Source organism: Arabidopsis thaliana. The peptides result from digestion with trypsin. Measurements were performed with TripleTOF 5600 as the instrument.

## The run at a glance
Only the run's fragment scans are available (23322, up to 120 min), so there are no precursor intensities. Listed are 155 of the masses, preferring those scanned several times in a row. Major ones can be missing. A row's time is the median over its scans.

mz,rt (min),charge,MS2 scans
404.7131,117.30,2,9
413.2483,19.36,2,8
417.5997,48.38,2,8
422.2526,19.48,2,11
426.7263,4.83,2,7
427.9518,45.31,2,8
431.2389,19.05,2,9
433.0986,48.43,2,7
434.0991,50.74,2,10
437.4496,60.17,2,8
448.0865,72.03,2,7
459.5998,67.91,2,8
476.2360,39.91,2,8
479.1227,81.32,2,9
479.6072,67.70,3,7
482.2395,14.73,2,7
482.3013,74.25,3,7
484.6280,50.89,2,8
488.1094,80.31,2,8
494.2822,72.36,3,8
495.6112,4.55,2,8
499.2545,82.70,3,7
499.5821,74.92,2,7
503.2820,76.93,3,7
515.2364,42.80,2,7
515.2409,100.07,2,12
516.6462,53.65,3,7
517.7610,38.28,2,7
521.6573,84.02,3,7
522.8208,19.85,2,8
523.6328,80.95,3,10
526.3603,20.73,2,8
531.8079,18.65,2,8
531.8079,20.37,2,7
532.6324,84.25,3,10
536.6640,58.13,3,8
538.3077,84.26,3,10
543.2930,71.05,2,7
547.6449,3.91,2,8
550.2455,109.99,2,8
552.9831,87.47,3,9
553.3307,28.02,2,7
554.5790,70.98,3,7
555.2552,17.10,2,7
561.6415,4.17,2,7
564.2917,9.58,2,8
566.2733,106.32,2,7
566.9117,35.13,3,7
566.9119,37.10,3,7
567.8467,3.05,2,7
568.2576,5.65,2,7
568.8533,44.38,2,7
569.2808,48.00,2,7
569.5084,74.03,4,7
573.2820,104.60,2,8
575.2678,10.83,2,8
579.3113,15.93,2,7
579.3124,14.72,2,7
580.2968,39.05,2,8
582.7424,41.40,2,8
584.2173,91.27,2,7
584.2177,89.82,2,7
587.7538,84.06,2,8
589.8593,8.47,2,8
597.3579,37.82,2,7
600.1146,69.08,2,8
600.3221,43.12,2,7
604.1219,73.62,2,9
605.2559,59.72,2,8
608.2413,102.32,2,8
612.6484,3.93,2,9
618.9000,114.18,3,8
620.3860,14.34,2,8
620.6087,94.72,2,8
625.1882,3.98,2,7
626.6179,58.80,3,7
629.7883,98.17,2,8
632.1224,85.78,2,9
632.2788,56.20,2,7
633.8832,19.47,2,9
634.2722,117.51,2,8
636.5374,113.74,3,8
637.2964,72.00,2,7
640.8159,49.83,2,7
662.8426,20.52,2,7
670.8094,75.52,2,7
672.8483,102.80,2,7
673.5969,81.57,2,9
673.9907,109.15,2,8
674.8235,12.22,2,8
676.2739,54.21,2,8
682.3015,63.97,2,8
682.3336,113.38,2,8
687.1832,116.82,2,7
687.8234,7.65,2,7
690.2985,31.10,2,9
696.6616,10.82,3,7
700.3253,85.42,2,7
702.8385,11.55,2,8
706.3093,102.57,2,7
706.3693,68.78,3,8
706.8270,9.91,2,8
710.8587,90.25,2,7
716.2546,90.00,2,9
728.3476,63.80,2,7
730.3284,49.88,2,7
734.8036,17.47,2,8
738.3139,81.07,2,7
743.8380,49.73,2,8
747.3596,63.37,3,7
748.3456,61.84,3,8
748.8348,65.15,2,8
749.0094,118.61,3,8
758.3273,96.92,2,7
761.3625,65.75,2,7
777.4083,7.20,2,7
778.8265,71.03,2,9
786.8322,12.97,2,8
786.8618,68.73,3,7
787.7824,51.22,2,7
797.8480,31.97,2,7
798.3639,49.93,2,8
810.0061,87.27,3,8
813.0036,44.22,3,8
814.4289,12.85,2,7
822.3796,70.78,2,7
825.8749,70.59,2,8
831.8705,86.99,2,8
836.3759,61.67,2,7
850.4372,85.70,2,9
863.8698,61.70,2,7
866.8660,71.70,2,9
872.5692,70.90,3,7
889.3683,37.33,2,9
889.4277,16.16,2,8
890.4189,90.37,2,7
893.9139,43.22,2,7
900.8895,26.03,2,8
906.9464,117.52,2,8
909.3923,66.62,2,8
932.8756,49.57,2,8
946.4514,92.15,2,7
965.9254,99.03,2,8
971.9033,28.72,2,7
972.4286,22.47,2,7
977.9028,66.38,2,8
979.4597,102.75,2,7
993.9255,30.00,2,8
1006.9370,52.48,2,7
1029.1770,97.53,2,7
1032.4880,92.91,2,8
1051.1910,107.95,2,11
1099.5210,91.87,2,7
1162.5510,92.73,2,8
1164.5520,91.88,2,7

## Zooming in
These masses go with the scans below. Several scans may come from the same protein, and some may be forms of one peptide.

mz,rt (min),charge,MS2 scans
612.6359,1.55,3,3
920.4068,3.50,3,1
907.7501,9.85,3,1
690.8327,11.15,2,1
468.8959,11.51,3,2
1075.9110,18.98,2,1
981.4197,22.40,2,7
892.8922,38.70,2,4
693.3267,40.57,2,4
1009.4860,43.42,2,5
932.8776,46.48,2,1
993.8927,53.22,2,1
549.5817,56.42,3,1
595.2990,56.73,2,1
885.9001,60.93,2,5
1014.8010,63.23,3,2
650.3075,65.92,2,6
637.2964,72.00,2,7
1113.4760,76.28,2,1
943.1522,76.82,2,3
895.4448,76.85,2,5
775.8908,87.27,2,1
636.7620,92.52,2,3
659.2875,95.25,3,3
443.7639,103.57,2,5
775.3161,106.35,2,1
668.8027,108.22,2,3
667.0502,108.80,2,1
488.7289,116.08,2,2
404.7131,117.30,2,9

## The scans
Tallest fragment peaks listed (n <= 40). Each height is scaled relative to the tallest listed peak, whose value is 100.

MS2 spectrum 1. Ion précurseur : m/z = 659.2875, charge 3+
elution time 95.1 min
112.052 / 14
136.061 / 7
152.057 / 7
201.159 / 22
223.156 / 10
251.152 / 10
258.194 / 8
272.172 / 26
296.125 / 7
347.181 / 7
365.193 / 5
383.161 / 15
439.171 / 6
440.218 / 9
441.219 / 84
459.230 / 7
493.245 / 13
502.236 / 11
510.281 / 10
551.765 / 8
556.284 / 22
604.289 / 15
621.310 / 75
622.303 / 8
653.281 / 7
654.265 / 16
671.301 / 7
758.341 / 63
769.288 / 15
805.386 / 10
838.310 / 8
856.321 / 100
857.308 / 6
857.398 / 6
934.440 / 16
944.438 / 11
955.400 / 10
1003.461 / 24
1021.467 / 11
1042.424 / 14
Assignment: HLNQQPSESVSDSQS(ph)PR
Estimated confidence: 98%
Ion assignments: 223.16 [a2], 251.15 [b2], 272.17 [y2], 347.18 [b3-H2O], 365.19 [b3], 439.17 [y3], 493.25 [b4], 502.24 [b9-H2O^2], 551.77 [b10-H2O^2], 556.28 [y5-H3PO4], 604.29 [b11^2], 621.31 [b5], 653.28 [precursor-H2O^3], 654.27 [y5], 671.30 [y6-H3PO4], 758.34 [y7-H3PO4], 769.29 [y6], 805.39 [b7], 838.31 [y7-H2O], 856.32 [y7], 934.44 [b8], 944.44 [y9-H3PO4], 955.40 [y8], 1003.46 [b9-H2O], 1021.47 [b9], 1042.42 [y9]

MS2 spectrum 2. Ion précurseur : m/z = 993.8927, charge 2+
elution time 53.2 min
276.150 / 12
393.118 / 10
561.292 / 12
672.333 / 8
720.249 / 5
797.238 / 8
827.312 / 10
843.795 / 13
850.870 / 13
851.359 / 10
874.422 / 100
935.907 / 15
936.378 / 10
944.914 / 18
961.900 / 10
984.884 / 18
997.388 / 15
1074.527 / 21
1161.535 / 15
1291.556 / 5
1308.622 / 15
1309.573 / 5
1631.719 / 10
Assignment: STS(ph)C(cam)YM(ox)SSLPSEAVDEK
Estimated confidence: 50%
Alternatives: S(ph)TSC(cam)YM(ox)SSLPSEAVDEK - 15%; ST(ph)SC(cam)YM(ox)SSLPSEAVDEK - 10%; STSC(cam)YM(ox)S(ph)SLPSEAVDEK - 5%
Ion assignments, assuming the first: 276.15 [y2], 561.29 [y5], 672.33 [y6-H2O], 850.87 [y15-H3PO4^2], 874.42 [y8], 944.91 [precursor-H3PO4^2], 961.90 [precursor-CH4SO^2], 984.88 [precursor-H2O^2], 1074.53 [y10], 1291.56 [y12-NH3], 1308.62 [y12], 1631.72 [y14]

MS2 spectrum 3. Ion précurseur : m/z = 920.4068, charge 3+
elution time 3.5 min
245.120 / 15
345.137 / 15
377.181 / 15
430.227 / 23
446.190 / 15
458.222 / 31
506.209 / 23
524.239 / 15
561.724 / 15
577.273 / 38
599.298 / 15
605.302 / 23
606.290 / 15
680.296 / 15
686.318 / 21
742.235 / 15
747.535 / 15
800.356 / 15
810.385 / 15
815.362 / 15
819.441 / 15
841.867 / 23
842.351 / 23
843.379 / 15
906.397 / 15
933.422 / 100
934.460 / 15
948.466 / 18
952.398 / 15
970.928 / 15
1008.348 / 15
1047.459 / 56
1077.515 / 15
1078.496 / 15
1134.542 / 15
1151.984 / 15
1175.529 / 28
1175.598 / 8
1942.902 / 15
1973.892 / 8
Assignment: SDAALFTLEEGSS(ph)PVQNPSTAAEDSR
Estimated confidence: 70%
Alternatives: SDAALFTLEEGS(ph)SPVQNPSTAAEDSR - 15%
Ion assignments, assuming the first: 245.12 [y2-NH3], 345.14 [b4], 377.18 [y3], 430.23 [a5], 458.22 [b5], 524.24 [y10^2], 605.30 [b6], 686.32 [y13^2], 841.87 [y16^2], 933.42 [y9], 948.47 [b9], 1047.46 [y10], 1077.52 [b10], 1134.54 [b11], 1175.53 [y11]

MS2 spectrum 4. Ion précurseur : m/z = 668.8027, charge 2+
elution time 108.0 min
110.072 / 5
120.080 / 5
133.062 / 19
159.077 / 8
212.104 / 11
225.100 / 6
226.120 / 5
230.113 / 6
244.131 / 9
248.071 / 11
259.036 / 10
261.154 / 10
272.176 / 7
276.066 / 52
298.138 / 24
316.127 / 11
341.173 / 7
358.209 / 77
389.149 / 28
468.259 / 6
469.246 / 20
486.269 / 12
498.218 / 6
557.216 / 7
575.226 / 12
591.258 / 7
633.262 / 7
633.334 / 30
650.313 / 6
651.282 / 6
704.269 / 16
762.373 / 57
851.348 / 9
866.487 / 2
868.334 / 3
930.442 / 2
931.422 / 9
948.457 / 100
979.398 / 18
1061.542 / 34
Assignment: DC(cam)LWEFQPNK
Estimated confidence: 99%
Ion assignments: 120.08 [immonium F], 212.10 [int. PN], 226.12 [int. QP], 244.13 [y2-NH3], 248.07 [a2], 261.15 [y2], 276.07 [b2], 316.13 [int. WE], 358.21 [y3], 389.15 [b3], 468.26 [y4-H2O], 469.25 [y4-NH3], 486.27 [y4], 557.22 [b4-H2O], 575.23 [b4], 591.26 [int. WEFQ], 633.33 [y5], 704.27 [b5], 762.37 [y6], 851.35 [b6], 930.44 [y7-H2O], 931.42 [y7-NH3], 948.46 [y7], 979.40 [b7], 1061.54 [y8]

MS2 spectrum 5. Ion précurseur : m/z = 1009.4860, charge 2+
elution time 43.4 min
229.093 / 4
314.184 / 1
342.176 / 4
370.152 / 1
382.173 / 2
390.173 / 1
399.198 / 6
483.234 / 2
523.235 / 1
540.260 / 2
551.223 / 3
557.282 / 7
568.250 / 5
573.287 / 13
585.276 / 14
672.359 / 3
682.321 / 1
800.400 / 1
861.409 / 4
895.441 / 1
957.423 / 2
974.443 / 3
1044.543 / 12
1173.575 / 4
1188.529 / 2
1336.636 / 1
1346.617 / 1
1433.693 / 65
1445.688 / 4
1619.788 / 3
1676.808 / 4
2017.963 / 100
Assignment: NNLGWPYEPFQVPDDVK
Estimated confidence: 99%
Ion assignments: 229.09 [b2], 314.18 [a3], 342.18 [b3], 382.17 [b4-NH3], 399.20 [b4], 557.28 [a5], 568.25 [b5-NH3], 573.29 [y5], 585.28 [b5], 672.36 [y6], 682.32 [b6], 800.40 [y7], 895.44 [y15^2], 957.42 [b8-NH3], 974.44 [b8], 1044.54 [y9], 1173.58 [y10], 1336.64 [y11], 1346.62 [b11], 1433.69 [y12], 1445.69 [b12], 1619.79 [y13], 1676.81 [y14], 2017.96 [precursor]

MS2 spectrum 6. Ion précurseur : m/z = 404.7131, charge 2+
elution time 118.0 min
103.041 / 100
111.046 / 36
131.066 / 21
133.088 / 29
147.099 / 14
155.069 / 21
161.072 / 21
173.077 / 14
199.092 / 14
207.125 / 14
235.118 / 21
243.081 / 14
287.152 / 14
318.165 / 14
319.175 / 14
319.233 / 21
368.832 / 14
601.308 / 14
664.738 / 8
Assignment: unknown

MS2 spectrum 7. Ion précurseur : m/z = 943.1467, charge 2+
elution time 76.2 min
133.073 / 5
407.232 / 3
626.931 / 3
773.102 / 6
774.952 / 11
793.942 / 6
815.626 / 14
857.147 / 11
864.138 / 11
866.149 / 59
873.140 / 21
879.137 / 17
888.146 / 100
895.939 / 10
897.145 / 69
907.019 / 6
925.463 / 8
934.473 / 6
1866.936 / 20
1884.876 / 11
Assignment: unknown

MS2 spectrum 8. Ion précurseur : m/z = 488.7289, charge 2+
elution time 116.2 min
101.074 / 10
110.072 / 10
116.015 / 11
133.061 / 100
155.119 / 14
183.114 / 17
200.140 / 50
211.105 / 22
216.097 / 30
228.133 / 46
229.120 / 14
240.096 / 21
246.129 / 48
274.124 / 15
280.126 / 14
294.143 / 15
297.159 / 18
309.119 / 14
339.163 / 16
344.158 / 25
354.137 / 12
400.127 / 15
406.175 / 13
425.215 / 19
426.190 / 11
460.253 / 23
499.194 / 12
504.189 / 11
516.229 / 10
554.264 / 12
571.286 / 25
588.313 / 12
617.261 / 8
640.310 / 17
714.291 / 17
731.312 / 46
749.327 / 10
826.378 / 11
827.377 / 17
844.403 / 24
Assignment: NLSQQC(cam)LN
Estimated confidence: 90%
Ion assignments: 133.06 [y1], 200.14 [a2], 211.11 [b2-NH3], 216.10 [int. SQ], 228.13 [b2], 229.12 [y2-NH3], 246.13 [int. C(cam)L-CO], 274.12 [int. C(cam)L], 297.16 [b3-H2O], 344.16 [int. SQQ], 406.18 [y3], 425.22 [b4-H2O], 504.19 [int. SQQC(cam)], 554.26 [b5-NH3], 571.29 [b5], 714.29 [b6-NH3], 731.31 [b6], 749.33 [y6], 826.38 [b7-H2O], 827.38 [b7-NH3], 844.40 [b7]

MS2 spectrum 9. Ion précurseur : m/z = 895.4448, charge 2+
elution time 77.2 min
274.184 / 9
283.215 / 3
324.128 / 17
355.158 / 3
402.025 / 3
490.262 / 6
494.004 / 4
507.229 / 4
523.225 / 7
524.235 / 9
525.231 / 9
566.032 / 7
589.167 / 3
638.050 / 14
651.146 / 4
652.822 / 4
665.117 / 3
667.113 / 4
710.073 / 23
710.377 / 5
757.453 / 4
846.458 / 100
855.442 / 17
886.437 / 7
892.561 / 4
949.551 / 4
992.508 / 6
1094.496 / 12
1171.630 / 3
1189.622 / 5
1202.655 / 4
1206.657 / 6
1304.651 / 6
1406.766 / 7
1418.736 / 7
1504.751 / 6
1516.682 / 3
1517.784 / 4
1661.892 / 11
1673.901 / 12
Assignment: AVDSLPLPRPSS(ph)SEVR
Estimated confidence: 55%
Alternatives: AVDSLPLPRPS(ph)SSEVR - 35%
Ion assignments, assuming the first: 274.18 [y2], 355.16 [b4-H2O], 490.26 [y4], 652.82 [y11^2], 846.46 [precursor-H3PO4^2], 886.44 [precursor-H2O^2], 949.55 [b9], 1094.50 [y9], 1202.66 [b12-H3PO4], 1206.66 [y11-H3PO4], 1304.65 [y11], 1406.77 [y13-H3PO4], 1418.74 [b14-H3PO4], 1504.75 [y13], 1516.68 [b14], 1517.78 [b15-H3PO4]

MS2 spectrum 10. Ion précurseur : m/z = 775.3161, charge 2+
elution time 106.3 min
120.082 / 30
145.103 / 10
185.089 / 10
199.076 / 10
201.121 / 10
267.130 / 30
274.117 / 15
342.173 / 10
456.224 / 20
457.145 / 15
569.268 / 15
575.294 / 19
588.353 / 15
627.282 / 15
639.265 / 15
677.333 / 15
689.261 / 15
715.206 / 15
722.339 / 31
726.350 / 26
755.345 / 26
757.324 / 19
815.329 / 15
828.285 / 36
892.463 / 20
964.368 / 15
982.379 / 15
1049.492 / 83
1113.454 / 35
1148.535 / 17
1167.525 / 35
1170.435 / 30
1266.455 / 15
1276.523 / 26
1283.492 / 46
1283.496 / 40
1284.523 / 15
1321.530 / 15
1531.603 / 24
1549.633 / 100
Assignment: TSS(ph)PM(ox)DINNNLFT
Estimated confidence: 65%
Alternatives: TS(ph)SPM(ox)DINNNLFT - 15%; T(ph)SSPM(ox)DINNNLFT - 10%
Ion assignments, assuming the first: 120.08 [immonium F], 267.13 [y2], 715.21 [b6], 722.34 [y6], 828.29 [b7], 1170.44 [b10], 1266.46 [b11-NH3], 1283.50 [b11], 1549.63 [precursor]

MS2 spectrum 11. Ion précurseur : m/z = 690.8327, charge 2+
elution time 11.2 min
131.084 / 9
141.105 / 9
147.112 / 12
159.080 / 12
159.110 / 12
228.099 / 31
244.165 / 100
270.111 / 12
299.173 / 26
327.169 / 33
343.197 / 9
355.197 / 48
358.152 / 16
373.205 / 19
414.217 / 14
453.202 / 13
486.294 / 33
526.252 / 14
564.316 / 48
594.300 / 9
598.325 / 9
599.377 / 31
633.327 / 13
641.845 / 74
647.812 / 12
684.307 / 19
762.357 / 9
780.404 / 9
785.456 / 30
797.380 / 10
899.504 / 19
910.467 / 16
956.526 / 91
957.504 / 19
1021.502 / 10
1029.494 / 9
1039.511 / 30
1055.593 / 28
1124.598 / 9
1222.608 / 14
Assignment: SAS(ph)VGNWILEPK
Estimated confidence: 95%
Ion assignments: 131.08 [a2], 147.11 [y1], 228.10 [b3-H3PO4], 244.17 [y2], 327.17 [b4-H3PO4], 355.20 [y3-H2O], 358.15 [int. GNW], 373.21 [y3], 414.22 [int. NWI], 486.29 [y4], 598.33 [y11-H3PO4^2], 599.38 [y5], 641.85 [precursor-H3PO4^2], 684.31 [b7-H3PO4], 785.46 [y6], 797.38 [b8-H3PO4], 899.50 [y7], 910.47 [b9-H3PO4], 956.53 [y8], 1039.51 [b10-H3PO4], 1055.59 [y9], 1124.60 [y10-H3PO4], 1222.61 [y10]

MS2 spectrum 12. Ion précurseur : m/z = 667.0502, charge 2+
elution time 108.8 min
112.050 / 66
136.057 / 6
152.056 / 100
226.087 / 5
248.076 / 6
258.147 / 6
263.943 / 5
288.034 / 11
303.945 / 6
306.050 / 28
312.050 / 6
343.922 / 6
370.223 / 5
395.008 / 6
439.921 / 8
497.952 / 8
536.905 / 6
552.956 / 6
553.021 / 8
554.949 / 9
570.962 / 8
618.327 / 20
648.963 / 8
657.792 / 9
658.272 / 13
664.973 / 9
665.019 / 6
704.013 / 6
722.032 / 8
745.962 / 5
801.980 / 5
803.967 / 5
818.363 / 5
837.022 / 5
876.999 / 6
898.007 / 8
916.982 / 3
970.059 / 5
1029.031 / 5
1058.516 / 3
Assignment: unassigned

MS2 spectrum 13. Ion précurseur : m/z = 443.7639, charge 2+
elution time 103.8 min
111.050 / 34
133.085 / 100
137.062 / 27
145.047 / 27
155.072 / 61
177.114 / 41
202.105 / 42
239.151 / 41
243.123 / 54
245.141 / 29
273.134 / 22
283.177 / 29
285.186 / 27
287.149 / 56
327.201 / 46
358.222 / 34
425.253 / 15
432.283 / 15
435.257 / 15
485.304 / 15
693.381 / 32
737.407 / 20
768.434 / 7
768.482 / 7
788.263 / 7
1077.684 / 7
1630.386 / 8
Assignment: unknown

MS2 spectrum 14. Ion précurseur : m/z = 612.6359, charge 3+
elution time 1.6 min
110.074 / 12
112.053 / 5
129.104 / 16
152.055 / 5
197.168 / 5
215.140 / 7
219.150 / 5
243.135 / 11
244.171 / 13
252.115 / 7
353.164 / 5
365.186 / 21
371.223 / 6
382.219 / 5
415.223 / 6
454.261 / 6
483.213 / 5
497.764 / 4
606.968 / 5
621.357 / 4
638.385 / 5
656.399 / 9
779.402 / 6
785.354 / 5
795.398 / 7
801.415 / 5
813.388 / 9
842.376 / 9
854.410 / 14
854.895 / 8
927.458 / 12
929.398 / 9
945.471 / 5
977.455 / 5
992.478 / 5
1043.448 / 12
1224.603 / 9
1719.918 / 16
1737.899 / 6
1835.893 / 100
Assignment: KLEIATHNSGSLSSS(ph)PK
Estimated confidence: 50%
Alternatives: KLEIATHNSGSLS(ph)SSPK - 15%; KLEIATHNSGSLSS(ph)SPK - 15%; KLEIATHNSGS(ph)LSSSPK - 10%
Ion assignments, assuming the first: 110.07 [immonium H], 129.10 [y1-H2O], 244.17 [y2], 371.22 [b3], 415.22 [int. EIAT], 454.26 [b8^2], 497.76 [b9^2], 606.97 [precursor-NH3^3], 638.39 [b6-H2O], 656.40 [b6], 785.35 [y7], 842.38 [y8], 854.41 [y16^2], 929.40 [y9], 945.47 [y10-H3PO4], 1043.45 [y10], 1835.89 [precursor]

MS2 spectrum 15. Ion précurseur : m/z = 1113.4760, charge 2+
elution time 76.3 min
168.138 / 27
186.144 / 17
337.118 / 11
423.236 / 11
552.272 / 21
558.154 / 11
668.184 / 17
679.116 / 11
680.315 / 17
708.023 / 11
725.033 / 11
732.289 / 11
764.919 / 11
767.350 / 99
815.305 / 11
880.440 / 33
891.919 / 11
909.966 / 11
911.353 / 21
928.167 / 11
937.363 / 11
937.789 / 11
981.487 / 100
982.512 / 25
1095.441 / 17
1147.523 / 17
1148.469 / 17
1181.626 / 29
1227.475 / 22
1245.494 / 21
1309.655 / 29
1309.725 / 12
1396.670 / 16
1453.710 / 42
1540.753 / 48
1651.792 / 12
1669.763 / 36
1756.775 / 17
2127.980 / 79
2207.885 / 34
Assignment: NS(ph)TSSESGSQSITLSQEEFK
Estimated confidence: 40%
Alternatives: NST(ph)SSESGSQSITLSQEEFK - 25%; NSTS(ph)SESGSQSITLSQEEFK - 25%; NSTSS(ph)ESGSQSITLSQEEFK - 5%
Ion assignments, assuming the first: 552.27 [y4], 668.18 [b6-H2O], 680.32 [y5], 732.29 [b8-H3PO4], 767.35 [y6], 880.44 [y7], 981.49 [y8], 1181.63 [y10], 1227.48 [b12-H2O], 1309.66 [y11], 1396.67 [y12], 1453.71 [y13], 1540.75 [y14], 1651.79 [y15-H2O], 1669.76 [y15]

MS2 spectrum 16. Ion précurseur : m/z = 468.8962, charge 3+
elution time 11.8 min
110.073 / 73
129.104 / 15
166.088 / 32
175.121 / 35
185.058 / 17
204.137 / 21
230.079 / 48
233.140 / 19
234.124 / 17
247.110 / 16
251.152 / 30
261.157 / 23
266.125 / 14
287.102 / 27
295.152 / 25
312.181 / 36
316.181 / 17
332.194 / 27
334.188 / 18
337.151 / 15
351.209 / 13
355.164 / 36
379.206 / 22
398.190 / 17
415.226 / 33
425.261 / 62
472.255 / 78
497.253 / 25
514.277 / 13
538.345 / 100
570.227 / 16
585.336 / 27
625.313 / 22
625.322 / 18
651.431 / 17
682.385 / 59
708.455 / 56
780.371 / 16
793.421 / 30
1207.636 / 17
Assignment: VM(ox)IHQPLGT(ph)AGGK
Estimated confidence: 99%
Ion assignments: 110.07 [immonium H], 129.10 [y1-H2O], 204.14 [y2], 247.11 [b2], 261.16 [y3], 332.19 [y4], 398.19 [int. M(ox)IH], 415.23 [y5-H3PO4], 472.26 [y6-H3PO4], 497.25 [b4], 570.23 [y6], 585.34 [y7-H3PO4], 625.31 [b5], 682.39 [y8-H3PO4], 780.37 [y8], 1207.64 [y12-H3PO4]

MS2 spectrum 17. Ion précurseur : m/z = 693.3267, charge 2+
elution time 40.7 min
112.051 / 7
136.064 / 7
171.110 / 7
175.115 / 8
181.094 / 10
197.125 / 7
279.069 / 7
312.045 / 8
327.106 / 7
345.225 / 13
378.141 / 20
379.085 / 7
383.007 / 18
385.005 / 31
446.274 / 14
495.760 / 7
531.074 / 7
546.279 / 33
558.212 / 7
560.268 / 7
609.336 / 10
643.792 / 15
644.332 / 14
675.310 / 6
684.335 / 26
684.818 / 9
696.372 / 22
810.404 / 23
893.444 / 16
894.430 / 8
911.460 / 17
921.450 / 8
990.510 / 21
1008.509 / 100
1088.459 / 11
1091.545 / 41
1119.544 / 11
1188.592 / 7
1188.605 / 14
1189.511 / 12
Assignment: VPT(ph)PTNSYTGIR
Estimated confidence: 98%
Ion assignments: 197.13 [b2], 345.23 [y3], 378.14 [b3], 446.27 [y4], 495.76 [y9-H2O^2], 546.28 [y10-H3PO4^2], 609.34 [y5], 643.79 [y11^2], 644.33 [precursor-H3PO4^2], 684.82 [precursor-NH3^2], 696.37 [y6], 810.40 [y7], 893.44 [y8-H2O], 894.43 [y8-NH3], 911.46 [y8], 990.51 [y9-H2O], 1008.51 [y9], 1091.55 [y10-H3PO4], 1188.61 [y11-H3PO4], 1189.51 [y10]

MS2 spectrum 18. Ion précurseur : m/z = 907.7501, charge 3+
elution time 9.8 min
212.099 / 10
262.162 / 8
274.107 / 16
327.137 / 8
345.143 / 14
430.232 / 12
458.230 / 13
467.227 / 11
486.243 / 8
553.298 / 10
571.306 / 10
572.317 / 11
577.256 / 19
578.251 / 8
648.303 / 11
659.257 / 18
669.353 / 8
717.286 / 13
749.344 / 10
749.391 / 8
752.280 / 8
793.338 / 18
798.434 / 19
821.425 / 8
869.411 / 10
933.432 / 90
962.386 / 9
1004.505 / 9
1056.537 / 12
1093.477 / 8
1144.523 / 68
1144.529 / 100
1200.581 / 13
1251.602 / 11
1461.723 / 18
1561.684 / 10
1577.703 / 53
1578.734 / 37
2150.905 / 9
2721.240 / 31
Assignment: SDAALLNLEEGSS(ph)PIPNPSTAAEDSR
Estimated confidence: 85%
Ion assignments: 274.11 [b3], 345.14 [b4], 430.23 [a5], 458.23 [b5], 553.30 [b6-H2O], 571.31 [b6], 577.26 [y5], 648.30 [y6], 749.34 [y7], 798.43 [b8], 933.43 [y9], 962.39 [y18^2], 1056.54 [b10], 1144.52 [y11], 1200.58 [b12], 1577.70 [b15], 2150.91 [y20], 2721.24 [precursor]

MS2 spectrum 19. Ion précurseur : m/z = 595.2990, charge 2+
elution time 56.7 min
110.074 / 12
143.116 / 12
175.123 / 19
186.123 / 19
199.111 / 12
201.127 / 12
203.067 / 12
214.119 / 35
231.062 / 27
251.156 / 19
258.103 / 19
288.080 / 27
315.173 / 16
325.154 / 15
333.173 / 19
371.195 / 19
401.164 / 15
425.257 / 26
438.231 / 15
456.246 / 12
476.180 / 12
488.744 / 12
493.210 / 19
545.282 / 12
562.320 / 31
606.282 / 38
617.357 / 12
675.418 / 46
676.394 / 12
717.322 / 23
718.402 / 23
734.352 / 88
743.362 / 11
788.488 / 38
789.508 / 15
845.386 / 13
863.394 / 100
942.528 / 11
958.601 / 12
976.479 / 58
Assignment: GGVLEQIC(cam)EGK
Estimated confidence: 99%
Ion assignments: 186.12 [a3], 214.12 [b3], 371.20 [int. LEQ], 438.23 [b5-H2O], 456.25 [b5], 476.18 [y4-NH3], 488.74 [y8^2], 493.21 [y4], 717.32 [y6-NH3], 734.35 [y6], 845.39 [y7-H2O], 863.39 [y7], 976.48 [y8]

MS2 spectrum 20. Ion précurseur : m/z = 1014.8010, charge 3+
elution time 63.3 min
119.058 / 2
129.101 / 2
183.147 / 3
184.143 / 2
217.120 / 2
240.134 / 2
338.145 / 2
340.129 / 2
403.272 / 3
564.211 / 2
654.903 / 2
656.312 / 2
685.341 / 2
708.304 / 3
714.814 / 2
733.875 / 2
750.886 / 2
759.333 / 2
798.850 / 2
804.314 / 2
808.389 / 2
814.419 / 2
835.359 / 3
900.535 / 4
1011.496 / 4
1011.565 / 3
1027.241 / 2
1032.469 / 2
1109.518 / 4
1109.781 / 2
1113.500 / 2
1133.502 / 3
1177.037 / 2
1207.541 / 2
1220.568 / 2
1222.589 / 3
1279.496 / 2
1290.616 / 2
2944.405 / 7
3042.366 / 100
Assignment: KEETDSNGIGSTAGVDSGDIS(ph)PVDDIQKK
Estimated confidence: 60%
Ion assignments: 129.10 [y1-H2O], 240.13 [b2-H2O], 403.27 [y3], 714.81 [b15-H2O^2], 798.85 [y14^2], 1011.57 [y9-H3PO4], 1109.52 [y9], 1177.04 [y23^2], 1220.57 [y24^2], 1222.59 [y10], 3042.37 [precursor]

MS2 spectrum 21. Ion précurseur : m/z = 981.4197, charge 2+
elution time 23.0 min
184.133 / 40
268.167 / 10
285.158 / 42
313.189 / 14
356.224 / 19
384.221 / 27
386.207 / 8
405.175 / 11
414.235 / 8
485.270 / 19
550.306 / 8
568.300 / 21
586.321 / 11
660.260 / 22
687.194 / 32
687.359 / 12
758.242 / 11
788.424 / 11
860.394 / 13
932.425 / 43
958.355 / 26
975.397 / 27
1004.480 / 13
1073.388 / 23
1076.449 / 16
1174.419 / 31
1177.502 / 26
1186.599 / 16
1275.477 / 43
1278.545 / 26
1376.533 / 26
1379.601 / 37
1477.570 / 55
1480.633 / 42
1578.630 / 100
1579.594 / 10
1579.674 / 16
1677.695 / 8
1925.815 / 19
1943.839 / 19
Assignment: AAAAVTTTTTDSLAS(ph)DDDR
Estimated confidence: 99%
Ion assignments: 285.16 [b4], 313.19 [int. AAAV], 384.22 [b5], 405.18 [y3], 485.27 [b6], 568.30 [b7-H2O], 586.32 [b7], 660.26 [y6-H3PO4], 687.19 [y5], 687.36 [b8], 758.24 [y6], 788.42 [b9], 932.43 [precursor-H3PO4^2], 958.36 [y8], 975.40 [y9-H3PO4], 1004.48 [b11], 1073.39 [y9], 1076.45 [y10-H3PO4], 1174.42 [y10], 1177.50 [y11-H3PO4], 1186.60 [b13-H2O], 1275.48 [y11], 1278.55 [y12-H3PO4], 1376.53 [y12], 1379.60 [y13-H3PO4], 1477.57 [y13], 1480.63 [y14-H3PO4], 1578.63 [y14], 1677.70 [y15]

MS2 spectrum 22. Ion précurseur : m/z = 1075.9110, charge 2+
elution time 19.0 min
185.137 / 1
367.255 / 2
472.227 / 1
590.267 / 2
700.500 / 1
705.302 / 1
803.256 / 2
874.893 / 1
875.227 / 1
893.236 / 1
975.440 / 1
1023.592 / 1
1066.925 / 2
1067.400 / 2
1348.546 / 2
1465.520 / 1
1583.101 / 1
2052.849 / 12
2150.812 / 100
Assignment: SNRYS(ph)DEDEEEEEVAGGR
Estimated confidence: 30%
Alternatives: S(ph)NRYSDEDEEEEEVAGGR - 30%
Ion assignments, assuming the first: 590.27 [b5-H3PO4], 705.30 [b6-H3PO4], 803.26 [b6], 975.44 [y9], 1066.93 [precursor-H2O^2], 1067.40 [precursor-NH3^2], 1348.55 [y12], 1465.52 [b12-H3PO4], 2150.81 [precursor]

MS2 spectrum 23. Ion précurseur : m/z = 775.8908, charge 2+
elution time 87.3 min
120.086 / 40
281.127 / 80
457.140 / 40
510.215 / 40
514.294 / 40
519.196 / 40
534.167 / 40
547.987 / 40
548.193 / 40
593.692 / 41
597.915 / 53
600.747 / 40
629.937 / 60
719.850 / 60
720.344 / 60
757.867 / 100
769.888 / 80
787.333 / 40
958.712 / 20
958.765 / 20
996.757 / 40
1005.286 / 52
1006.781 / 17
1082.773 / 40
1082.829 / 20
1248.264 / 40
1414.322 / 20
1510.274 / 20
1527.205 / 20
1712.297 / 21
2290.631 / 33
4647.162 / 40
Assignment: no reliable match

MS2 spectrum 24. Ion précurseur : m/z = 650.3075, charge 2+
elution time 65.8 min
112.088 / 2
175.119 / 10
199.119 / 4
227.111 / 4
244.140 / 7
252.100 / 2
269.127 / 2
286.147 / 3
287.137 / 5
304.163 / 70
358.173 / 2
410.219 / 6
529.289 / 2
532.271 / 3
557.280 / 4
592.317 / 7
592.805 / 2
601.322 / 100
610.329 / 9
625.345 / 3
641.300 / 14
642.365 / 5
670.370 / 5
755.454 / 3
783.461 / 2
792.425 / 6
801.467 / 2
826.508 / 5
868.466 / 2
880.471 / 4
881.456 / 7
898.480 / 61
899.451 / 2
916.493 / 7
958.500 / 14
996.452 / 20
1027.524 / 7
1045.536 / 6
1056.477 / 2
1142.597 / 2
Assignment: RSPS(ph)FILDER
Estimated confidence: 99%
Ion assignments: 112.09 [immonium R-NH3], 175.12 [y1], 227.11 [b2-NH3], 244.14 [b2], 287.14 [y2-NH3], 304.16 [y2], 410.22 [b4-H3PO4], 532.27 [y4], 557.28 [b5-H3PO4], 601.32 [precursor-H3PO4^2], 641.30 [precursor-H2O^2], 670.37 [b6-H3PO4], 792.43 [y6], 898.48 [b8-H3PO4], 958.50 [y8-H3PO4], 996.45 [b8], 1027.52 [b9-H3PO4], 1045.54 [y9-H3PO4], 1056.48 [y8]

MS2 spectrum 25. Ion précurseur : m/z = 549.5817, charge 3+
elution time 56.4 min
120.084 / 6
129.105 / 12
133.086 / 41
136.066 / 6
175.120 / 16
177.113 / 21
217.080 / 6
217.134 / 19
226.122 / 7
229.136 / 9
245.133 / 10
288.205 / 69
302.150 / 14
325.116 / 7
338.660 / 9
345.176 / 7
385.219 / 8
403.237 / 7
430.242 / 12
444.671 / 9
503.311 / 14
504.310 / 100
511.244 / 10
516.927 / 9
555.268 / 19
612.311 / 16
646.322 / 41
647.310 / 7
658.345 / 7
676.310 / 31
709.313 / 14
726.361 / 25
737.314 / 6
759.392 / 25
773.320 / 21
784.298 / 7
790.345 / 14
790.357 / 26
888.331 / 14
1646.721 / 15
Assignment: TDKPFGINGS(ph)M(ox)DLR
Estimated confidence: 99%
Ion assignments: 175.12 [y1], 217.08 [b2], 288.21 [y2], 302.15 [int. PFG], 338.66 [y6-H3PO4^2], 345.18 [b3], 385.22 [y3-H2O], 403.24 [y3], 444.67 [y7^2], 516.93 [precursor-H3PO4^3], 646.32 [b6], 676.31 [y6-H3PO4], 759.39 [b7], 790.36 [y7-H3PO4], 888.33 [y7], 1646.72 [precursor]

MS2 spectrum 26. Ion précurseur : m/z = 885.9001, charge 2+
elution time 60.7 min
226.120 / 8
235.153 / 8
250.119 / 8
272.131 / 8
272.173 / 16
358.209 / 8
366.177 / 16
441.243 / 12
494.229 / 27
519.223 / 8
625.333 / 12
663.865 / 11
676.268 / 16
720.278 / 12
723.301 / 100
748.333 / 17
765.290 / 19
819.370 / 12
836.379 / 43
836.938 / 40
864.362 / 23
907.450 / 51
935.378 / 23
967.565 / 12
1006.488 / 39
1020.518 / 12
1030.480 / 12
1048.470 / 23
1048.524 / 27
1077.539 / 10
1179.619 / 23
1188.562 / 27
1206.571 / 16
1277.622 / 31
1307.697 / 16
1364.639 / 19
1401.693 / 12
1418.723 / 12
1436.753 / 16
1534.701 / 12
Assignment: GEGYSAEAVALPST(ph)PNK
Estimated confidence: 90%
Alternatives: GEGYSAEAVALPS(ph)TPNK - 10%
Ion assignments, assuming the first: 358.21 [y3], 441.24 [y4-H3PO4], 625.33 [y6-H3PO4], 676.27 [b7-H2O], 723.30 [y6], 765.29 [b8], 819.37 [y7-NH3], 836.38 [y7], 864.36 [b9], 1006.49 [y9], 1030.48 [b11-H2O], 1048.47 [b11], 1077.54 [y10], 1179.62 [y12-H3PO4], 1188.56 [y11-H2O], 1206.57 [y11], 1277.62 [y12], 1364.64 [y13]

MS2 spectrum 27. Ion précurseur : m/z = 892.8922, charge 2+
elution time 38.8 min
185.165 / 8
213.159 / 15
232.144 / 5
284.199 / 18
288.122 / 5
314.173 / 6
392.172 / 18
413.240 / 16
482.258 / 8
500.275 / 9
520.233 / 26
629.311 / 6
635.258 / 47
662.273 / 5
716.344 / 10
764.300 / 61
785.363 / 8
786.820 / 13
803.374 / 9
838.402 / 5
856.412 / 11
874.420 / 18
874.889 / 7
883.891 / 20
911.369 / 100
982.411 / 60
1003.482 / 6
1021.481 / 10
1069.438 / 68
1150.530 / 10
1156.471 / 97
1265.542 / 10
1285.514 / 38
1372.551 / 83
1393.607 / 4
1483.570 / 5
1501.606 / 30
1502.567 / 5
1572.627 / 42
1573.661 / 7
Assignment: VLAESESSAFEDQC(cam)GR
Estimated confidence: 99%
Ion assignments: 185.17 [a2], 213.16 [b2], 232.14 [y2], 284.20 [b3], 288.12 [int. AES], 314.17 [int. LAE], 392.17 [y3], 413.24 [b4], 482.26 [b5-H2O], 500.28 [b5], 520.23 [y4], 629.31 [b6], 635.26 [y5], 716.34 [b7], 764.30 [y6], 785.36 [b8-H2O], 786.82 [y14^2], 803.37 [b8], 856.41 [b9-H2O], 874.42 [b9], 883.89 [precursor-H2O^2], 911.37 [y7], 982.41 [y8], 1003.48 [b10-H2O], 1021.48 [b10], 1069.44 [y9], 1150.53 [b11], 1156.47 [y10], 1265.54 [b12], 1285.51 [y11], 1372.55 [y12], 1393.61 [b13], 1483.57 [y13-H2O], 1501.61 [y13], 1572.63 [y14]

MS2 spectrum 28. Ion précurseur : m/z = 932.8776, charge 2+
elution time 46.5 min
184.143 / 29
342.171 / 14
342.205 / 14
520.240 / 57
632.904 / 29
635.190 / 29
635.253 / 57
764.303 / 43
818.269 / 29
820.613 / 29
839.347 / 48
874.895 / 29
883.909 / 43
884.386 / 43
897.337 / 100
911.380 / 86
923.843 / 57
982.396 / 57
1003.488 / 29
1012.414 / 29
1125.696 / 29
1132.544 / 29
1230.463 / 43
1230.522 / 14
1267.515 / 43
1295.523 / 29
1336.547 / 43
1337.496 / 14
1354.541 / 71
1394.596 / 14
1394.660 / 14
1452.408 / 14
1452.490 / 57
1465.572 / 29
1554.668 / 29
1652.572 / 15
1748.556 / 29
Assignment: VLAESESS(ph)AFEDQC(cam)GR
Estimated confidence: 40%
Alternatives: VLAESES(ph)SAFEDQC(cam)GR - 35%; VLAES(ph)ESSAFEDQC(cam)GR - 15%
Ion assignments, assuming the first: 635.25 [y5], 764.30 [y6], 818.27 [y14-NH3^2], 911.38 [y7], 982.40 [y8], 1003.49 [b10-H3PO4], 1230.46 [b11], 1267.52 [y11-H3PO4], 1354.54 [y12-H3PO4], 1452.49 [y12], 1652.57 [y14]

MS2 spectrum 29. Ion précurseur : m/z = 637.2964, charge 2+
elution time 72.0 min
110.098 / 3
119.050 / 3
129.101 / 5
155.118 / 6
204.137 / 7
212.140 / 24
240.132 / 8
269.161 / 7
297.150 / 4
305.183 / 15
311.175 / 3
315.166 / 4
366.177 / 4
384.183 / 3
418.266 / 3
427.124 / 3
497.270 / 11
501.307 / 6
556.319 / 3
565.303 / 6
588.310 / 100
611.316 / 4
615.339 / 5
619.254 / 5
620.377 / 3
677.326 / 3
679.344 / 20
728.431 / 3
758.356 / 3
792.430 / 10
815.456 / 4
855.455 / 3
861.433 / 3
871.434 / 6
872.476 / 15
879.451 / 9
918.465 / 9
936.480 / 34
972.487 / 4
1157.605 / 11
Assignment: GS(ph)LGSLNM(ox)ITGK
Estimated confidence: 98%
Ion assignments: 129.10 [y1-H2O], 204.14 [y2], 240.13 [b3-H3PO4], 305.18 [y3], 315.17 [int. SLN], 384.18 [b5-H3PO4], 418.27 [y4], 497.27 [b6-H3PO4], 501.31 [y5-CH4SO], 565.30 [y5], 588.31 [precursor-H3PO4^2], 611.32 [b7-H3PO4], 679.34 [y6], 728.43 [y7-CH4SO], 758.36 [b8-H3PO4], 792.43 [y7], 871.43 [b9-H3PO4], 879.45 [y8], 918.47 [y9-H2O], 936.48 [y9], 972.49 [b10-H3PO4]

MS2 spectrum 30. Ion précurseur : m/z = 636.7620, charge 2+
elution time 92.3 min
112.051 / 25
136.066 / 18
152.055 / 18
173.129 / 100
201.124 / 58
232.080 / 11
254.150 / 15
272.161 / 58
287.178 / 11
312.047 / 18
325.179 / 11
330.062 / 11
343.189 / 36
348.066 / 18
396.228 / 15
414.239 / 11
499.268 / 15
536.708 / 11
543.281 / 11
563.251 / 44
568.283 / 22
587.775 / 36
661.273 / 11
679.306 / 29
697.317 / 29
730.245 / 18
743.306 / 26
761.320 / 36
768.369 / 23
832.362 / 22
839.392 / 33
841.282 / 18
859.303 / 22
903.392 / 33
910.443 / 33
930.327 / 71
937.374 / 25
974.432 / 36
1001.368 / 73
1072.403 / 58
Assignment: SLAAAES(ph)PDGM(ox)K
Estimated confidence: 99%
Ion assignments: 173.13 [a2], 201.12 [b2], 254.15 [b3-H2O], 272.16 [b3], 396.23 [b5-H2O], 414.24 [b5], 536.71 [y10^2], 543.28 [b6], 563.25 [y5], 587.78 [precursor-H3PO4^2], 730.25 [y6], 761.32 [y7-H3PO4], 832.36 [y8-H3PO4], 841.28 [y7-H2O], 859.30 [y7], 903.39 [y9-H3PO4], 930.33 [y8], 937.37 [y9-CH4SO], 974.43 [y10-H3PO4], 1001.37 [y9], 1072.40 [y10]

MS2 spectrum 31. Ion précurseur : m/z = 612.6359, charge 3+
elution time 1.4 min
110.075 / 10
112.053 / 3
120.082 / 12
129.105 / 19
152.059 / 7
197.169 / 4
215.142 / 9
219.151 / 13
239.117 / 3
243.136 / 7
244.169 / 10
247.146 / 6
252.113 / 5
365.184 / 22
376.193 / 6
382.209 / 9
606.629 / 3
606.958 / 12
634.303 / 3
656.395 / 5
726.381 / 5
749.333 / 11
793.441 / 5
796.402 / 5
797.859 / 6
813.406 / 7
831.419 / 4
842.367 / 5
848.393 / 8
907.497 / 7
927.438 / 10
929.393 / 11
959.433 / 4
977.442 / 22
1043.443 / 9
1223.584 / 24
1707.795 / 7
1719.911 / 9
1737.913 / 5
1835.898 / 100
Assignment: KLEIATHNSGSLSSS(ph)PK
Estimated confidence: 50%
Alternatives: KLEIATHNSGSLS(ph)SSPK - 20%; KLEIATHNSGSLSS(ph)SPK - 15%; KLEIATHNSGS(ph)LSSSPK - 15%
Ion assignments, assuming the first: 244.17 [y2], 606.63 [precursor-H2O^3], 606.96 [precursor-NH3^3], 656.40 [b6], 796.40 [b16-H3PO4^2], 797.86 [y15^2], 831.42 [y9-H3PO4], 842.37 [y8], 907.50 [b8], 929.39 [y9], 1043.44 [y10], 1707.80 [y16], 1835.90 [precursor]

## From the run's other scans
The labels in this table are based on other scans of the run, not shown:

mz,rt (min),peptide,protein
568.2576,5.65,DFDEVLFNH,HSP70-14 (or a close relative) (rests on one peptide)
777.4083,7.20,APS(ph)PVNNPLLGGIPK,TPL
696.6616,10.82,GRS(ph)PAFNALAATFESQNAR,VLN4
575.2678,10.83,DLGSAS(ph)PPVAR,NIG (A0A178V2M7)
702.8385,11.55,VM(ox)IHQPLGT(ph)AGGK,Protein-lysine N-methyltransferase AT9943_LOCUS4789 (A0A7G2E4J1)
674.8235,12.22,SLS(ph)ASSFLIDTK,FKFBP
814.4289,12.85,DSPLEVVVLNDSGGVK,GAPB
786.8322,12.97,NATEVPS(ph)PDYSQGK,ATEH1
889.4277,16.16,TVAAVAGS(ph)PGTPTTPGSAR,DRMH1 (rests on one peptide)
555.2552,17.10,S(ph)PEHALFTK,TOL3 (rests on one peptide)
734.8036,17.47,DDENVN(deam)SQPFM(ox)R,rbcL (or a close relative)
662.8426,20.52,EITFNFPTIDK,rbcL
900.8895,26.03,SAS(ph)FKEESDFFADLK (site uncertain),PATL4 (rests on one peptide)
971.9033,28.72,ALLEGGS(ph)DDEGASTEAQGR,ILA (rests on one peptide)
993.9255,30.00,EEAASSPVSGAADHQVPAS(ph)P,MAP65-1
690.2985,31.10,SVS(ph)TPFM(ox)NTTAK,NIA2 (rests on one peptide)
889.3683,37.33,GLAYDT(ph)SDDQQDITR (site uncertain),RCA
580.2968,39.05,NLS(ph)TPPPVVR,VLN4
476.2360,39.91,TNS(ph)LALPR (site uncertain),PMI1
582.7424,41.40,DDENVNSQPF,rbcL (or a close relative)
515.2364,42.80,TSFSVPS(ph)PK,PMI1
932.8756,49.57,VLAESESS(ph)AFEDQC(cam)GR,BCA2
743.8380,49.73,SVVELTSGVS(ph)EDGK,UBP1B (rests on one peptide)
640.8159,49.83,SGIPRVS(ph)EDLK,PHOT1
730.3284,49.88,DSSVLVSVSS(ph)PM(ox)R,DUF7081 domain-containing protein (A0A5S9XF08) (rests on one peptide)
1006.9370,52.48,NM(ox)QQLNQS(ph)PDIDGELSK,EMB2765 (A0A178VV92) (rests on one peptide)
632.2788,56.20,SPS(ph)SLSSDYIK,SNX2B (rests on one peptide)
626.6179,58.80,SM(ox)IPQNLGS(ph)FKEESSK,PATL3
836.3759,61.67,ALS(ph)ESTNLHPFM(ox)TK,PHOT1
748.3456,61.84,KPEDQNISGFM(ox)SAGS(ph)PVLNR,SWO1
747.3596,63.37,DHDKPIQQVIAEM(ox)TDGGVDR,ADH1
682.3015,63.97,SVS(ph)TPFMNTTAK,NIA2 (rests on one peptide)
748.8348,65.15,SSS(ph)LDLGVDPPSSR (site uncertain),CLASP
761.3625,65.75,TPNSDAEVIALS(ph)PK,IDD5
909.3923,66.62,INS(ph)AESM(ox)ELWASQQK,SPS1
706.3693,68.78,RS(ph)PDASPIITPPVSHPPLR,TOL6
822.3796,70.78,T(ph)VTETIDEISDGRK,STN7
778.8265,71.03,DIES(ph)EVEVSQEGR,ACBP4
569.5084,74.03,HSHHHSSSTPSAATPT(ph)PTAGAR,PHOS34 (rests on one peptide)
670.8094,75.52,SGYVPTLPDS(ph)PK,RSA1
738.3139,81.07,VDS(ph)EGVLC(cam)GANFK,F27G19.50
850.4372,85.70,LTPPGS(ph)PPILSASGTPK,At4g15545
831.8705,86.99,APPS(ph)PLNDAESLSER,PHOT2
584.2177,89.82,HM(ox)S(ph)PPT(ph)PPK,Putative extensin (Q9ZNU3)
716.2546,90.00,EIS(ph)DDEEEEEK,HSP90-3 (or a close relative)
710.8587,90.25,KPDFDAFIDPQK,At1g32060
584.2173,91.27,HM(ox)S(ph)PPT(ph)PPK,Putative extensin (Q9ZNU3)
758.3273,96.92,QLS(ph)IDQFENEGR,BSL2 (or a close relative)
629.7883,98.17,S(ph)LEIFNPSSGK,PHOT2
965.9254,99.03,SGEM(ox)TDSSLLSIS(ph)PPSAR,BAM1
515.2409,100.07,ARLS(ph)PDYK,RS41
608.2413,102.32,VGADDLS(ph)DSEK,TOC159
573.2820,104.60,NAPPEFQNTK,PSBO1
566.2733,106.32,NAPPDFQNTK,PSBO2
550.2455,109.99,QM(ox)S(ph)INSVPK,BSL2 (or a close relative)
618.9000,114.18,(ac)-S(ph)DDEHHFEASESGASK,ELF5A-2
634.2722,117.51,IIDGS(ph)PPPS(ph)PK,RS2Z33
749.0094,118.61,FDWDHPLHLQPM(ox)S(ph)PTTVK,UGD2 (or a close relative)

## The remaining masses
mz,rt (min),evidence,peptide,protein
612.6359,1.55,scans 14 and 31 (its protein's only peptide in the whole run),KLEIATHNSGSLSSS(ph)PK (site uncertain),MRF1 (rests on one peptide)
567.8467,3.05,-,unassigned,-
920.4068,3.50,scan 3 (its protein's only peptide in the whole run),SDAALFTLEEGSS(ph)PVQNPSTAAEDSR (site uncertain),KIN14B (rests on one peptide)
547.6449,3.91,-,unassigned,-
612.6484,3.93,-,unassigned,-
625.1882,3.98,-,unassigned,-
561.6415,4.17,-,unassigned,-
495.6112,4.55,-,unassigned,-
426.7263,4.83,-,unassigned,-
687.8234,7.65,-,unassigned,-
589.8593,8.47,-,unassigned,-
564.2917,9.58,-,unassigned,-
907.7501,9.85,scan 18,SDAALLNLEEGSS(ph)PIPNPSTAAEDSR,KIN14A
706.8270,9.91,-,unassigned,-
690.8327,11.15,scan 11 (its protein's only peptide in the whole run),SAS(ph)VGNWILEPK,Protein kinase superfamily protein (A0A1P8B4A5) (rests on one peptide)
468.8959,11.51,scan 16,VM(ox)IHQPLGT(ph)AGGK,Protein-lysine N-methyltransferase AT9943_LOCUS4789 (A0A7G2E4J1)
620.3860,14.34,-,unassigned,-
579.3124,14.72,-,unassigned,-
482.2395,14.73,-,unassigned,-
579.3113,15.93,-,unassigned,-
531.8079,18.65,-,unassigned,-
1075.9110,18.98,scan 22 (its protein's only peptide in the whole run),SNRYS(ph)DEDEEEEEVAGGR (only a guess),"VIP4, if the peptide is right (rests on one peptide)"
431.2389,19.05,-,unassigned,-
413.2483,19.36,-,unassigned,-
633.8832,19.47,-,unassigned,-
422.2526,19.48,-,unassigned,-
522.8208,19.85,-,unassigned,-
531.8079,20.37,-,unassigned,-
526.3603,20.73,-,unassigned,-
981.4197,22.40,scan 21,AAAAVTTTTTDSLAS(ph)DDDR,Protein-lysine N-methyltransferase AT9943_LOCUS4789 (A0A7G2E4J1)
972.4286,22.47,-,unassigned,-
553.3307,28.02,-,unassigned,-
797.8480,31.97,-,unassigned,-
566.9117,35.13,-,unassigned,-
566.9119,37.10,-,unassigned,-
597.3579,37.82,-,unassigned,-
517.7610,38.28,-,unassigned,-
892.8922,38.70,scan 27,VLAESESSAFEDQC(cam)GR,BCA2
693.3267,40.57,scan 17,VPT(ph)PTNSYTGIR,CAT3
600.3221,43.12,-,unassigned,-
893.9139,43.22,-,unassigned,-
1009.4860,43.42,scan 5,NNLGWPYEPFQVPDDVK,TKL-1
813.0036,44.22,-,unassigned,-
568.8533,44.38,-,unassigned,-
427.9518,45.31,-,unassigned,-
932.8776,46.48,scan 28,VLAESESS(ph)AFEDQC(cam)GR (site uncertain),BCA2
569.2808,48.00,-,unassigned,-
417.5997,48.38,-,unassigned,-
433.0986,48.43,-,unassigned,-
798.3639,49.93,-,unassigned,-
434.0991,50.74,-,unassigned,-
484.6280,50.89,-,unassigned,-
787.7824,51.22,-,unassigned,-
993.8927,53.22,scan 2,STS(ph)C(cam)YM(ox)SSLPSEAVDEK (site uncertain),SHM1
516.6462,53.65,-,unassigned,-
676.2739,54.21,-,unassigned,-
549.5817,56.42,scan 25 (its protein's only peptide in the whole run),TDKPFGINGS(ph)M(ox)DLR,PSBR (rests on one peptide)
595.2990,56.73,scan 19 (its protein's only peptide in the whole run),GGVLEQIC(cam)EGK,GLYR1 (rests on one peptide)
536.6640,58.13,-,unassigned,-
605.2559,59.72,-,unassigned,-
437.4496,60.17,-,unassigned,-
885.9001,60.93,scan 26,GEGYSAEAVALPST(ph)PNK (site uncertain),KIN14A
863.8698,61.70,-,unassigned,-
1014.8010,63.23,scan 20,KEETDSNGIGSTAGVDSGDIS(ph)PVDDIQKK (uncertain),"MOS11, if the peptide is right"
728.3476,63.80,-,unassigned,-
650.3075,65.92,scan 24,RSPS(ph)FILDER,Translation initiation factor eIF2B subunit alpha (A0A1P8AVS2)
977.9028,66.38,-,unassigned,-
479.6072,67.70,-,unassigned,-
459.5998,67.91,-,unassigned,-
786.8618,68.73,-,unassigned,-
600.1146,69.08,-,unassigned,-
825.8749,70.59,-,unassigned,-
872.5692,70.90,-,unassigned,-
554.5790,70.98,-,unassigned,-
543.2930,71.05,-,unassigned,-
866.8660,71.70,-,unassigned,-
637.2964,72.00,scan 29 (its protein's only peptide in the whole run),GS(ph)LGSLNM(ox)ITGK,BZIP16 (rests on one peptide)
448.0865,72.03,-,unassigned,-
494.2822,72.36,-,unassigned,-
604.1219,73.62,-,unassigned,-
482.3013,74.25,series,"likely an ethoxylated polymer, in a series with steps of C2H4O",-
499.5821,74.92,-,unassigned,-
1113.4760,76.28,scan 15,NS(ph)TSSESGSQSITLSQEEFK (site uncertain),At5g55860
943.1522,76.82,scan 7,unassigned,-
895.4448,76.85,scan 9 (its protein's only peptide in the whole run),AVDSLPLPRPSS(ph)SEVR (site uncertain),Flocculation protein (DUF1296) (Q0WUY5) (rests on one peptide)
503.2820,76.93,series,"likely an ethoxylated polymer, in a series with steps of C2H4O",-
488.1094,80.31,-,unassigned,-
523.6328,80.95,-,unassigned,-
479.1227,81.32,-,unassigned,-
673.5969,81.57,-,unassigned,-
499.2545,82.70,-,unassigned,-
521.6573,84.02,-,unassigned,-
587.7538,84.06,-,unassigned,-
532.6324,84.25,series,"likely an ethoxylated polymer, in a series with steps of C2H4O",-
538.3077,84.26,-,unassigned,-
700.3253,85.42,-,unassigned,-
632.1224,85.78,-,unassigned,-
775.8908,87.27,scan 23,unassigned,-
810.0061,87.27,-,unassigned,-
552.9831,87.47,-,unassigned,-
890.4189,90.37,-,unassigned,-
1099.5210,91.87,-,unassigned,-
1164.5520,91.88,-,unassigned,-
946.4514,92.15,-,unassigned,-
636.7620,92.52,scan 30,SLAAAES(ph)PDGM(ox)K,IREH1
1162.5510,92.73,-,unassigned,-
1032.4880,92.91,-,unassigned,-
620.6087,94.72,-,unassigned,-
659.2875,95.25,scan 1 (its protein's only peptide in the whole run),HLNQQPSESVSDSQS(ph)PR,BSD domain-containing protein (A0A5S9YII7) (rests on one peptide)
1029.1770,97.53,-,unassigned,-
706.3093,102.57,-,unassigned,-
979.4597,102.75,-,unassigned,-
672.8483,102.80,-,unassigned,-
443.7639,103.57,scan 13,unassigned,-
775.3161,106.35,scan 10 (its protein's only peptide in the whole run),TSS(ph)PM(ox)DINNNLFT (site uncertain),GT-2 (rests on one peptide)
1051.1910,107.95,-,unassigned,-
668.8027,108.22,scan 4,DC(cam)LWEFQPNK,VHA-A
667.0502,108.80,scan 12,unassigned,-
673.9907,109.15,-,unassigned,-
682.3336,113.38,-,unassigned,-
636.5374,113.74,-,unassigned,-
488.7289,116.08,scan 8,NLSQQC(cam)LN,TKL-1 (or a close relative)
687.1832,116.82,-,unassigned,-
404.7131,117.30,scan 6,unassigned,-
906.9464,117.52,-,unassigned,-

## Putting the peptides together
- Scans 5 and 8: 2 peptides of Transketolase-1, chloroplastic (TKL-1, Q8RWV0). These scans cover residues 354-370 and 435-442 of its 741 residues. 1 of the peptides could also come from a close relative.
- Scans 16 and 21: 2 peptides of Protein-lysine N-methyltransferase AT9943_LOCUS4789 (AT9943_LOCUS4789, A0A7G2E4J1). These scans cover residues 21-39 and 500-512 of its 623 residues.
- Scans 18 and 26: 2 peptides of Kinesin-like protein KIN-14A (KIN14A, Q9LX99). These scans cover residues 685-701 and 1038-1063 of its 1273 residues.